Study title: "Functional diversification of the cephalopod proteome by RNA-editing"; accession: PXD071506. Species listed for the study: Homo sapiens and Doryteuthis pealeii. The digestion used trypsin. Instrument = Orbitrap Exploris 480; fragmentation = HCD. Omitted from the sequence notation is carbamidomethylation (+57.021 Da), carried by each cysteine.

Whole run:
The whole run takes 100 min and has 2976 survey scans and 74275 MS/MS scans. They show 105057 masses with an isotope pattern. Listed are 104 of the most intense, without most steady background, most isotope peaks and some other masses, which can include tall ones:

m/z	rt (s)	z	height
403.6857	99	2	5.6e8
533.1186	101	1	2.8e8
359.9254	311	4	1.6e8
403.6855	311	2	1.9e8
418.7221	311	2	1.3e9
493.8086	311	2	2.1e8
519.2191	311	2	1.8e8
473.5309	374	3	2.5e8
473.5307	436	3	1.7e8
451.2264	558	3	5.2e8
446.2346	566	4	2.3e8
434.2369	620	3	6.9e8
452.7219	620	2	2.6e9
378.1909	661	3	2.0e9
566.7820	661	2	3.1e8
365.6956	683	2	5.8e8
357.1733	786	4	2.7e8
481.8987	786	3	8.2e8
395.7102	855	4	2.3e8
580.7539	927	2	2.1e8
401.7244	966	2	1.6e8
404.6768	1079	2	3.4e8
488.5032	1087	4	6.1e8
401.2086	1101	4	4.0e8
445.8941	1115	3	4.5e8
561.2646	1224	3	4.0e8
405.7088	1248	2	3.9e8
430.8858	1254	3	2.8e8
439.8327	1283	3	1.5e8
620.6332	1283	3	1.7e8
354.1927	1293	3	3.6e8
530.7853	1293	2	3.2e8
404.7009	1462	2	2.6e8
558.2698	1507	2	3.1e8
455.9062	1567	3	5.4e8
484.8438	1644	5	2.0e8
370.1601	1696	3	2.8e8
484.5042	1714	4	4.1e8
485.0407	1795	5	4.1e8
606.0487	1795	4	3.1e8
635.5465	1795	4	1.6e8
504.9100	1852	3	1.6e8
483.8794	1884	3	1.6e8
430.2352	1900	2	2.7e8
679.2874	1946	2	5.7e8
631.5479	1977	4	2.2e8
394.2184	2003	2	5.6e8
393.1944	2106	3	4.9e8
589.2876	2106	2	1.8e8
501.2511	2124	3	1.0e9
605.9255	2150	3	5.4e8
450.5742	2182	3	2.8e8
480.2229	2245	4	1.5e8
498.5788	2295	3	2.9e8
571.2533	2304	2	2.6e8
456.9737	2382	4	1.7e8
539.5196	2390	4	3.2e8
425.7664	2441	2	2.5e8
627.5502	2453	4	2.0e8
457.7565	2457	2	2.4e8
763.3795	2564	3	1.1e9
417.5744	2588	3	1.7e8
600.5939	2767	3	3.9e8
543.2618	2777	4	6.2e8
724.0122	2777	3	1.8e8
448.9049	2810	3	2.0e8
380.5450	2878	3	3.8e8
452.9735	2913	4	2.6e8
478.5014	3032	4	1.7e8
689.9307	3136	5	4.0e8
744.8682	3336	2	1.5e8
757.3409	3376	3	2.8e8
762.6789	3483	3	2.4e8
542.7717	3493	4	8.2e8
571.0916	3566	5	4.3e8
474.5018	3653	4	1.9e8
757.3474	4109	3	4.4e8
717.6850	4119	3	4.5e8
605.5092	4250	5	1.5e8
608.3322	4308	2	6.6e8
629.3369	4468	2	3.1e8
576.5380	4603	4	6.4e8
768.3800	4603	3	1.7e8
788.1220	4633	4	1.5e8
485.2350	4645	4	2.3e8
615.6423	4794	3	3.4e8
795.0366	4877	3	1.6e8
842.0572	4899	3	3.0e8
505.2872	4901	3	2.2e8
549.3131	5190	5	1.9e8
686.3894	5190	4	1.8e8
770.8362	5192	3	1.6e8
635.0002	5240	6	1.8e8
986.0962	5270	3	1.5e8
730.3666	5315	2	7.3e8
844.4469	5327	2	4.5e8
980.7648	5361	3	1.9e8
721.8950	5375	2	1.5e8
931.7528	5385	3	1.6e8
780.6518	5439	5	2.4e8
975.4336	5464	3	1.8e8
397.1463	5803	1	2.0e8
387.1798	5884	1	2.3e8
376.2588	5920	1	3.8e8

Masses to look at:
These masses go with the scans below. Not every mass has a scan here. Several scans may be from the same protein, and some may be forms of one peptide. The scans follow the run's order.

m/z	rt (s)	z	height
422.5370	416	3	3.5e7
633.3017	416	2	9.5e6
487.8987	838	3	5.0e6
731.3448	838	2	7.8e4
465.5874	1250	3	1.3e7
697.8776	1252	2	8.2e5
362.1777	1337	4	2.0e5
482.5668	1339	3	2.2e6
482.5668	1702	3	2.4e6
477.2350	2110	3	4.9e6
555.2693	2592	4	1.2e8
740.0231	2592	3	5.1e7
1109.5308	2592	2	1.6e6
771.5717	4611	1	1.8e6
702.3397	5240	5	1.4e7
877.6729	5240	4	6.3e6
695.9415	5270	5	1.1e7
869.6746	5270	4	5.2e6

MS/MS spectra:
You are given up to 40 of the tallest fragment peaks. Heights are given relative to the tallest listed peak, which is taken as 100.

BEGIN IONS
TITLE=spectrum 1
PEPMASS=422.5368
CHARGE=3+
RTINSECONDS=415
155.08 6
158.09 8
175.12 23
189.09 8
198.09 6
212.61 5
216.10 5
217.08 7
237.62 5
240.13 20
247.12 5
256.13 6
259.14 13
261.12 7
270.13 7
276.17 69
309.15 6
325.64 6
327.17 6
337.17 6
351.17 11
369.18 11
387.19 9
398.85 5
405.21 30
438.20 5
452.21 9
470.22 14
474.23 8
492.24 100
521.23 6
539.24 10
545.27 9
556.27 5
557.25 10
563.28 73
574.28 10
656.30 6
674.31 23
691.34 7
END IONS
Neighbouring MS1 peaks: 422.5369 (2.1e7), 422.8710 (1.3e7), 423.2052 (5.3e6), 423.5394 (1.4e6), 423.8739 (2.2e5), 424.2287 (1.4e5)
Best match: EKETSQASETR (99%)
Protein: Kinesin heavy chain (P21613, Doryteuthis pealeii)
Peak annotations:
y1-NH3+ 158.09
y1+ 175.12
int TS 189.09
int SQ-H2O 198.09
int SQ 216.10
int SE 217.08
y4-H2O++ 237.62
b2-H2O+ 240.13
y2-NH3+ 259.14
y2+ 276.17
y6-H2O++ 337.17
b3-H2O+ 369.18
y3-H2O+ 387.19
y3+ 405.21
b4-H2O+ 470.22
y4-H2O+ 474.23
y4+ 492.24
y5-H2O+ 545.27
b5-H2O+ 557.25
y5+ 563.28
y6-NH3+ 674.31
y6+ 691.34

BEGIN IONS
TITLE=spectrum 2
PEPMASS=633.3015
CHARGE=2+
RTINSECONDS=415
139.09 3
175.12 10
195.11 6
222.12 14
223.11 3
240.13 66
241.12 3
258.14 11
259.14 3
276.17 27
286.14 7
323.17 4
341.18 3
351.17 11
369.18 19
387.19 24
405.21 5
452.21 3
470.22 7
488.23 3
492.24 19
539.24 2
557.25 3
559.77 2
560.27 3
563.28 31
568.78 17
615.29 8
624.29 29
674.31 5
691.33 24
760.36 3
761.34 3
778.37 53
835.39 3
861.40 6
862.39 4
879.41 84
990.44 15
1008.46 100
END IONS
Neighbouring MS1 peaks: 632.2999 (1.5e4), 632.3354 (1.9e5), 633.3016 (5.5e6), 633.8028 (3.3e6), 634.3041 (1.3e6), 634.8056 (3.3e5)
The same neutral mass as scan 1, at another charge and at about the same time. The peaks in common include scan 1's y1+, y2+, y3+, y4+, y5+ and y6+.
Best match: EKETSQASETR (99%)
Protein: Kinesin heavy chain (P21613, Doryteuthis pealeii)
Peak annotations:
y1+ 175.12
b2-H2O+ 240.13
b2-NH3+ 241.12
b2+ 258.14
y2-NH3+ 259.14
y2+ 276.17
b3-H2O+ 369.18
b3+ 387.19
y3+ 405.21
b4-H2O+ 470.22
b4+ 488.23
y4+ 492.24
b5-H2O+ 557.25
y10-H2O++ 559.77
y10-NH3++ 560.27
y5+ 563.28
y10++ 568.78
parent-H2O++ 624.29
y6-NH3+ 674.31
y6+ 691.33
y7-H2O+ 760.36
y7-NH3+ 761.34
y7+ 778.37
y8-NH3+ 862.39
y8+ 879.41
y9+ 1008.46

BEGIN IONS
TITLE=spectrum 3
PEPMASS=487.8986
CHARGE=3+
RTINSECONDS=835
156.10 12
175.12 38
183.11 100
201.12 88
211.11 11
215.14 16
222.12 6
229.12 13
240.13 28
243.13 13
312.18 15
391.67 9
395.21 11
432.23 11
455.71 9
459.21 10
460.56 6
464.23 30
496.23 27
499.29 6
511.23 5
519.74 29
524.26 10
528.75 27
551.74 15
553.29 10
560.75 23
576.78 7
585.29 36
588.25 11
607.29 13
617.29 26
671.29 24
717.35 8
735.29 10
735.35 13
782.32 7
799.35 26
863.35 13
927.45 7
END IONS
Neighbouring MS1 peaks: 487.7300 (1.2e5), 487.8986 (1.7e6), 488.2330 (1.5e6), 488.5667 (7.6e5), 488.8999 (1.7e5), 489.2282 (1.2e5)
Best match: EVLEKQM[Oxidation]EM[Oxidation]HR (99%)
Protein: Kinesin heavy chain (P21613, Doryteuthis pealeii)
Peak annotations:
y1+ 175.12
a2+ 201.12
b2-H2O+ 211.11
b2+ 229.12
y2+ 312.18
y3-CH4SO+ 395.21
y3+ 459.21
y7-CH4SO++ 464.23
y7++ 496.23
int LEKQ 499.29
y4-CH4SO+ 524.26
y8-CH4SO++ 528.75
y8-H2O++ 551.74
y8++ 560.75
y9-CH4SO++ 585.29
y4+ 588.25
y9++ 617.29
y5-CH4SO+ 671.29
y5+ 735.29
y6-CH4SO+ 799.35
y6+ 863.35
y7-CH4SO+ 927.45

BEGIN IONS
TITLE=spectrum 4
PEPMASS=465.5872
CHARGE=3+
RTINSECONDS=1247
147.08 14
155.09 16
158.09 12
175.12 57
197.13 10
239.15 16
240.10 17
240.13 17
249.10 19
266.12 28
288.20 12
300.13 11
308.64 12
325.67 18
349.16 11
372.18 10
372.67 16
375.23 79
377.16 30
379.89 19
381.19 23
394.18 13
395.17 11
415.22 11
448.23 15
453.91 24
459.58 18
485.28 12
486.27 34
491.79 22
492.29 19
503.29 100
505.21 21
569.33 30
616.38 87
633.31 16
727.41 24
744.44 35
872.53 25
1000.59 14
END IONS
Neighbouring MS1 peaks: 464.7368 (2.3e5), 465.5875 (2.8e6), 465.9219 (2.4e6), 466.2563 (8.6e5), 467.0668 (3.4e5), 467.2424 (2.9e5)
Best match: EQHQKQLQSLR (99%)
Protein: Kinesin heavy chain (P21613, Doryteuthis pealeii)
Peak annotations:
y1-NH3+ 158.09
y1+ 175.12
b2-H2O+ 240.10
int QH 266.12
y2+ 288.20
y3+ 375.23
b3-H2O+ 377.16
y9+++ 379.89
b6-H2O++ 381.19
int QHQ 394.18
b3+ 395.17
parent-H2O+++ 459.58
y4-H2O+ 485.28
y4-NH3+ 486.27
y8-H2O++ 491.79
y8-NH3++ 492.29
y4+ 503.29
b4-H2O+ 505.21
y9++ 569.33
y5+ 616.38
b5-H2O+ 633.31
y6-NH3+ 727.41
y6+ 744.44
y7+ 872.53
y8+ 1000.59

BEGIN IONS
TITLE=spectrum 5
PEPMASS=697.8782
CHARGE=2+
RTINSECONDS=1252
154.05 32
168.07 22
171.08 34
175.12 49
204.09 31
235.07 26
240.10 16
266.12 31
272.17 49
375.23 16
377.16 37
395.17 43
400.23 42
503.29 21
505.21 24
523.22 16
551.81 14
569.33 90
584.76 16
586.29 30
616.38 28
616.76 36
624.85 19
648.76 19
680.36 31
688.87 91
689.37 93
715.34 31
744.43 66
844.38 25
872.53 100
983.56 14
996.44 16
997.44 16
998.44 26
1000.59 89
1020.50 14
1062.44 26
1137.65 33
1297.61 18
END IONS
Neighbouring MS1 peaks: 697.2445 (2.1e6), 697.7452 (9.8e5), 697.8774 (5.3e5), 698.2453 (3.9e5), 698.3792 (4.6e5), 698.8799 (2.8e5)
Same neutral mass as scan 4, at another charge and at about the same time. The peaks in common include that scan's y1+, y3+, y4+, y5+, y6+, y7+, y8+ and y9++.
Best match: EQHQKQLQSLR (99%)
Protein: Kinesin heavy chain (P21613, Doryteuthis pealeii)
Peak annotations:
y1+ 175.12
b2-H2O+ 240.10
int QH 266.12
y3+ 375.23
b3-H2O+ 377.16
b3+ 395.17
y4+ 503.29
b4-H2O+ 505.21
b4+ 523.22
y9++ 569.33
y5+ 616.38
y10-NH3++ 624.85
parent-H2O++ 688.87
parent-H2O++ isotope 689.37
y6+ 744.43
y7+ 872.53
y8-NH3+ 983.56
y8+ 1000.59
y9+ 1137.65

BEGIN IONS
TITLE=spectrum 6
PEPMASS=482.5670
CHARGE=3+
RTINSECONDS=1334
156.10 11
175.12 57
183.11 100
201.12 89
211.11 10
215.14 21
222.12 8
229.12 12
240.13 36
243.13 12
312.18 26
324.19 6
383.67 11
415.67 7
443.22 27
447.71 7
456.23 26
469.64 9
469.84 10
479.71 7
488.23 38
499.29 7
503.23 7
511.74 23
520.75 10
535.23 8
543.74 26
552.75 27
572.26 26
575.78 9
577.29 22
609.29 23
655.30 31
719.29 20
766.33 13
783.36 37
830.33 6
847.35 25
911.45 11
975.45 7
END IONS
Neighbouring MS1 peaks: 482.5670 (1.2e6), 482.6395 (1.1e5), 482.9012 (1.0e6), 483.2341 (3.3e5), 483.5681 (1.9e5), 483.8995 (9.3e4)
Against scan 3, the neutral mass is about 15.99 Da lighter. The peaks in common include scan 3's b2+, y1+ and y2+. Shifted by that mass, divided by the ion's charge: scan 3's y3+ to 443.22, y4+ to 572.26, y5+ to 719.29, y6+ to 847.35, y7++ to 488.23.
Best match: EVLEKQM[Oxidation]EMHR (99%)
Protein: Kinesin heavy chain (P21613, Doryteuthis pealeii)
Peak annotations:
y1+ 175.12
a2+ 201.12
b2-H2O+ 211.11
int LE-CO 215.14
b2+ 229.12
int LE 243.13
y2+ 312.18
b3-H2O+ 324.19
y6-NH3++ 415.67
y3+ 443.22
y7-CH4SO++ 456.23
y7-NH3++ 479.71
y7++ 488.23
int LEKQ 499.29
y8-CH4SO++ 520.75
y8-H2O++ 543.74
y8++ 552.75
y4+ 572.26
y9-CH4SO++ 577.29
y9++ 609.29
y5-CH4SO+ 655.30
y5+ 719.29
y6-CH4SO+ 783.36
y6-NH3+ 830.33
y6+ 847.35
y7-CH4SO+ 911.45
y7+ 975.45

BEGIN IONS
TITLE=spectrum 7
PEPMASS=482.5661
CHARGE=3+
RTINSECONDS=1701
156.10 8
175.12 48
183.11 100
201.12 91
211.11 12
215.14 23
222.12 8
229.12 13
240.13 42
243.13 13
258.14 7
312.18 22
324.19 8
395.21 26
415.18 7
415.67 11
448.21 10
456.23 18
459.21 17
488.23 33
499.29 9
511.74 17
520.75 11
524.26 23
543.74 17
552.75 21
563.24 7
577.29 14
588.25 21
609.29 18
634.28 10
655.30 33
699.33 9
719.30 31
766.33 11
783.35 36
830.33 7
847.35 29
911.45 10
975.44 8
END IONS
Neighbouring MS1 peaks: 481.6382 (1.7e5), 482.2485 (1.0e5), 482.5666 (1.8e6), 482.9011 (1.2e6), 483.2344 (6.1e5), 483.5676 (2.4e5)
The same precursor as scan 6, but 6 min later. A modification may sit on another residue here, which would move the fragments between the two sites. Recurring here: scan 6's y1+, y2+, y5+, y6+, y7+, y7++, y8++ and y9++.
Best match: EVLEKQMEM[Oxidation]HR (99%)
Protein: Kinesin heavy chain (P21613, Doryteuthis pealeii)
Peak annotations:
y1+ 175.12
a2+ 201.12
b2-H2O+ 211.11
int LE-CO 215.14
b2+ 229.12
int EK-H2O 240.13
int LE 243.13
int EK 258.14
y2+ 312.18
b3-H2O+ 324.19
y3-CH4SO+ 395.21
y6-H2O++ 415.18
y6-NH3++ 415.67
y7-CH4SO++ 456.23
y3+ 459.21
y7++ 488.23
int LEKQ 499.29
y8-CH4SO++ 520.75
y4-CH4SO+ 524.26
y8-H2O++ 543.74
y8++ 552.75
y9-CH4SO++ 577.29
y4+ 588.25
y9++ 609.29
y5-CH4SO+ 655.30
y5+ 719.30
y6-CH4SO+ 783.35
y6-NH3+ 830.33
y6+ 847.35
y7-CH4SO+ 911.45
y7+ 975.44

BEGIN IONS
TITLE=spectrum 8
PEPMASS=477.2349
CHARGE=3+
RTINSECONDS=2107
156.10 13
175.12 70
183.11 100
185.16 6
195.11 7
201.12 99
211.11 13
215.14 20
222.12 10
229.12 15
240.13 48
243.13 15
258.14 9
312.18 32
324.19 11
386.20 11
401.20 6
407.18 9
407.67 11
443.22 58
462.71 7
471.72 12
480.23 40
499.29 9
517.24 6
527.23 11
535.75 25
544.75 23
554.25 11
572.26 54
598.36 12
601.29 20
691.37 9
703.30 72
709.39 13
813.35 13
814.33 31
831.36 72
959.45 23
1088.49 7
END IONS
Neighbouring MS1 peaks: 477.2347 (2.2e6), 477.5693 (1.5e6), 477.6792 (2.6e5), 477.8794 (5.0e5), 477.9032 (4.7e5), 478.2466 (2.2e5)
Compared with scan 7, this peptide measures about 15.99 Da lighter. Recurring here: that scan's b2+, y1+ and y2+. Shifted by that mass: that scan's y3+ to 443.22, y4+ to 572.26, y5+ to 703.30, y6+ to 831.36, y7+ to 959.45.
Best match: EVLEKQMEMHR (99%)
Protein: Kinesin heavy chain (P21613, Doryteuthis pealeii)
Peak annotations:
y1+ 175.12
a2+ 201.12
b2-H2O+ 211.11
int LE-CO 215.14
b2+ 229.12
int EK-H2O 240.13
int LE 243.13
int EK 258.14
y2+ 312.18
b3-H2O+ 324.19
int EKQ 386.20
y9+++ 401.20
y6-H2O++ 407.18
y6-NH3++ 407.67
y3+ 443.22
y7-NH3++ 471.72
y7++ 480.23
int LEKQ 499.29
int EKQM 517.24
y8-H2O++ 535.75
y8++ 544.75
y4-H2O+ 554.25
y4+ 572.26
y9++ 601.29
y5+ 703.30
b6-H2O+ 709.39
y6-H2O+ 813.35
y6-NH3+ 814.33
y6+ 831.36
y7+ 959.45
y8+ 1088.49

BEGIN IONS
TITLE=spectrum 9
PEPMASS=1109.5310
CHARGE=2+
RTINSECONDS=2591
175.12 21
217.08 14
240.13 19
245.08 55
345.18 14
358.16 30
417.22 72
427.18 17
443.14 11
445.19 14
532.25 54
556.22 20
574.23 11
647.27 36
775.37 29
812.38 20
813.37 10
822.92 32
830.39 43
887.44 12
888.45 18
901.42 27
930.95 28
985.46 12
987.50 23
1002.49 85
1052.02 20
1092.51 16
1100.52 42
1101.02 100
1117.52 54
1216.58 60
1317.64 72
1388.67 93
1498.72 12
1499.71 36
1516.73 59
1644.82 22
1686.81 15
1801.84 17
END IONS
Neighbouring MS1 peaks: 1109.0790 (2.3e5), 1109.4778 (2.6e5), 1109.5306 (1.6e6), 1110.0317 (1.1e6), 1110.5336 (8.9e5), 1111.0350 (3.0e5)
Best match: DEISEKQATVDNLKDDNQR (99%)
Protein: Kinesin heavy chain (P21613, Doryteuthis pealeii)
Peak annotations:
y1+ 175.12
a2+ 217.08
b2+ 245.08
int SEK 345.18
b3+ 358.16
y3+ 417.22
b4-H2O+ 427.18
b4+ 445.19
y4+ 532.25
b5-H2O+ 556.22
b5+ 574.23
y5+ 647.27
y6+ 775.37
b7-H2O+ 812.38
y14++ 822.92
b7+ 830.39
y15++ 887.44
y7+ 888.45
b8+ 901.42
y16++ 930.95
y17++ 987.50
y18++ 1052.02
parent-H2O++ 1100.52
parent-NH3++ 1101.02
y9+ 1117.52
y11+ 1317.64
y12+ 1388.67
y13-H2O+ 1498.72
y13-NH3+ 1499.71
y13+ 1516.73
y14+ 1644.82
b15+ 1686.81
b16+ 1801.84

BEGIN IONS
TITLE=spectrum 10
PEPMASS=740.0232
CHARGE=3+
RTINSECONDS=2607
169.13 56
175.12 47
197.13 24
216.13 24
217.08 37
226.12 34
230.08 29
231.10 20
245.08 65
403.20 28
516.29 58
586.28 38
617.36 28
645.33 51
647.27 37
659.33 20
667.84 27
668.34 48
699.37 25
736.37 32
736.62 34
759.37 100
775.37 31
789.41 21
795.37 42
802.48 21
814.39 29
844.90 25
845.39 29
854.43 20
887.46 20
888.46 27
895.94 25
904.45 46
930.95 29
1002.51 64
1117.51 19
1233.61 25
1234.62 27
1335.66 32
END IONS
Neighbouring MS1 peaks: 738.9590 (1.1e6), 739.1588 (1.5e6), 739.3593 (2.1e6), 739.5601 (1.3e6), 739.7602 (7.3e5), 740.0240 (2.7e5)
The same neutral mass as scan 9, at another charge and at about the same time. Recurring here: scan 9's b2+, y1+, y5+, y6+, y7+, y9+ and y16++.
Best match: DEISEKQATVDNLKDDNQR (99%)
Protein: Kinesin heavy chain (P21613, Doryteuthis pealeii)
Peak annotations:
y1+ 175.12
a2+ 217.08
b2+ 245.08
y5+ 647.27
y11++ 659.33
y6+ 775.37
y14-NH3++ 814.39
y7+ 888.46
y16++ 930.95
y8+ 1002.51
y9+ 1117.51

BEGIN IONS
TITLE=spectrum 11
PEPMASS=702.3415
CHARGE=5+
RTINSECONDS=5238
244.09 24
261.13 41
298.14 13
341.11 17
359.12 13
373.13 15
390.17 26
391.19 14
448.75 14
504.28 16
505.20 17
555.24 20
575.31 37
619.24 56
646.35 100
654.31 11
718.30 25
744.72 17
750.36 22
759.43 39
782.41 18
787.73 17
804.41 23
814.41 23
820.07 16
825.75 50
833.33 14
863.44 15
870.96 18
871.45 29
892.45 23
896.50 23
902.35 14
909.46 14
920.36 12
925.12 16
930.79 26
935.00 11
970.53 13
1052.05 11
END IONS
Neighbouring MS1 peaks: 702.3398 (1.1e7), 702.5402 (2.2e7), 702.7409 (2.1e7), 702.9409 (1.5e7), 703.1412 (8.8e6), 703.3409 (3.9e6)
Best match: M[Oxidation]LEDNVDSLNEEYAKLKAQEQM[Oxidation]HLAALSER (99%)
Protein: Kinesin heavy chain (P21613, Doryteuthis pealeii)
Peak annotations:
int NE 244.09
b2+ 261.13
int EDN-H2O 341.11
int EDN 359.12
int NEE 373.13
b3+ 390.17
y3+ 391.19
y8++ 448.75
y4+ 504.28
b4+ 505.20
b5-CH4SO+ 555.24
y5+ 575.31
b5+ 619.24
y6+ 646.35
b6-CH4SO+ 654.31
b6+ 718.30
y19+++ 744.72
y13++ 750.36
y7+ 759.43
y20+++ 787.73
y14++ 814.41
y21+++ 825.75
b7+ 833.33
y22+++ 863.44
y15++ 870.96
y15++ isotope 871.45
y23+++ 892.45
y8+ 896.50
b8-H2O+ 902.35
b8+ 920.36
y24+++ 930.79
y16++ 935.00
y17++ 970.53
y18++ 1052.05

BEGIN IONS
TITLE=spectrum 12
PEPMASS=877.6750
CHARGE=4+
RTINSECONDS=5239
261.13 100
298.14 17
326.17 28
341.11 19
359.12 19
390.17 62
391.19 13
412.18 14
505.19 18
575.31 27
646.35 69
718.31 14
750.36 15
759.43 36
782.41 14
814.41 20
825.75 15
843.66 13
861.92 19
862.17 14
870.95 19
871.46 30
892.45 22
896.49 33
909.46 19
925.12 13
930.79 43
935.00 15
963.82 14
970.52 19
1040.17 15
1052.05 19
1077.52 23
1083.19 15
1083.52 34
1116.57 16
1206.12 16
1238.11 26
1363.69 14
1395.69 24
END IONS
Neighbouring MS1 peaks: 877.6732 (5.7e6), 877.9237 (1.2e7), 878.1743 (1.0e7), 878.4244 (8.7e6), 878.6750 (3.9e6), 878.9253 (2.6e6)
The same neutral mass as scan 11, in a different charge state and at about the same time. The peaks in common include scan 11's y14++, y15++, y16++, y17++, y18++, y21+++, y23+++ and y24+++.
Best match: M[Oxidation]LEDNVDSLNEEYAKLKAQEQM[Oxidation]HLAALSER (99%)
Protein: Kinesin heavy chain (P21613, Doryteuthis pealeii)
Peak annotations:
b2+ 261.13
b3-CH4SO+ 326.17
int EDN-H2O 341.11
int EDN 359.12
b3+ 390.17
y3+ 391.19
b4+ 505.19
y5+ 575.31
y6+ 646.35
b6+ 718.31
y13++ 750.36
y7+ 759.43
y14-CH4SO++ 782.41
y14++ 814.41
y21+++ 825.75
y15++ 870.95
y15++ isotope 871.46
y23+++ 892.45
y8+ 896.49
y24+++ 930.79
y16++ 935.00
y25+++ 963.82
y17++ 970.52
y27+++ 1040.17
y18++ 1052.05
y28+++ 1083.19
y28+++ isotope 1083.52
y19++ 1116.57
y21-CH4SO++ 1206.12
y21++ 1238.11
y24-CH4SO++ 1363.69
y24++ 1395.69

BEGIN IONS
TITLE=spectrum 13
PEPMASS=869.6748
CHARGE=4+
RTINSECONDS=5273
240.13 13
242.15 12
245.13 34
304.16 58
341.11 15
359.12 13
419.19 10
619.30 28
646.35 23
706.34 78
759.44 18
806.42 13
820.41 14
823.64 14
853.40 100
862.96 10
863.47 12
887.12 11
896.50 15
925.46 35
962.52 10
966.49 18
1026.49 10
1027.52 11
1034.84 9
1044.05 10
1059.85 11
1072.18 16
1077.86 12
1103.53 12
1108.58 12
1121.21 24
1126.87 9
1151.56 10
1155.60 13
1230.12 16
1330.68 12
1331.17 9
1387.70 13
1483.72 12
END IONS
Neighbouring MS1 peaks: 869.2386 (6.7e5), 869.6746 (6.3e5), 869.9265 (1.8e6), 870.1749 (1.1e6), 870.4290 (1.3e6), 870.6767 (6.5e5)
Against scan 12, the neutral mass is about 32.00 Da lighter. Shared peaks include that scan's y6+, y7+ and y8+.
Best match: MLEDNVDSLNEEYAKLKAQEQMHLAALSER (99%)
Protein: Kinesin heavy chain (P21613, Doryteuthis pealeii)
Peak annotations:
b2+ 245.13
y2+ 304.16
int EDN-H2O 341.11
int EDN 359.12
y6+ 646.35
y7+ 759.44
y14++ 806.42
y21+++ 820.41
y15++ 862.96
y23+++ 887.12
y8+ 896.50
y24+++ 925.46
y17++ 962.52
y9+ 1027.52
y27+++ 1034.84
y18++ 1044.05
y28+++ 1077.86
y19++ 1108.58
y10+ 1155.60
y21++ 1230.12
y24++ 1387.70
y13+ 1483.72

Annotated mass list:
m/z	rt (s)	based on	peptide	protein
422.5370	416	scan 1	EKETSQASETR	Kinesin heavy chain (P21613)
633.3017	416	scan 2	EKETSQASETR	Kinesin heavy chain (P21613)
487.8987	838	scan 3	EVLEKQM[Oxidation]EM[Oxidation]HR	Kinesin heavy chain (P21613)
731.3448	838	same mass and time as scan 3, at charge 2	EVLEKQM[Oxidation]EM[Oxidation]HR	Kinesin heavy chain (P21613)
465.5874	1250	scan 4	EQHQKQLQSLR	Kinesin heavy chain (P21613)
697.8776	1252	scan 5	EQHQKQLQSLR	Kinesin heavy chain (P21613)
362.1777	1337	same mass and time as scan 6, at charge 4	EVLEKQM[Oxidation]EMHR	Kinesin heavy chain (P21613)
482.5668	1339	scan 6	EVLEKQM[Oxidation]EMHR	Kinesin heavy chain (P21613)
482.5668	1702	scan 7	EVLEKQMEM[Oxidation]HR	Kinesin heavy chain (P21613)
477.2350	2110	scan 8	EVLEKQMEMHR	Kinesin heavy chain (P21613)
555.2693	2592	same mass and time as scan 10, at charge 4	DEISEKQATVDNLKDDNQR	Kinesin heavy chain (P21613)
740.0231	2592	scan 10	DEISEKQATVDNLKDDNQR	Kinesin heavy chain (P21613)
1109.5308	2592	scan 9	DEISEKQATVDNLKDDNQR	Kinesin heavy chain (P21613)
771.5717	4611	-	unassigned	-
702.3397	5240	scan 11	M[Oxidation]LEDNVDSLNEEYAKLKAQEQM[Oxidation]HLAALSER	Kinesin heavy chain (P21613)
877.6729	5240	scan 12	M[Oxidation]LEDNVDSLNEEYAKLKAQEQM[Oxidation]HLAALSER	Kinesin heavy chain (P21613)
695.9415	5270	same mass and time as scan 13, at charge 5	MLEDNVDSLNEEYAKLKAQEQMHLAALSER	Kinesin heavy chain (P21613)
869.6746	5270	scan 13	MLEDNVDSLNEEYAKLKAQEQMHLAALSER	Kinesin heavy chain (P21613)

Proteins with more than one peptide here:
- Scans 1, 2, 3, 4, 5, 6, 7, 8, 9, 10, 11, 12 and 13: 5 peptides of Kinesin heavy chain (P21613, Doryteuthis pealeii). These scans cover residues 656-737 of its 967 residues.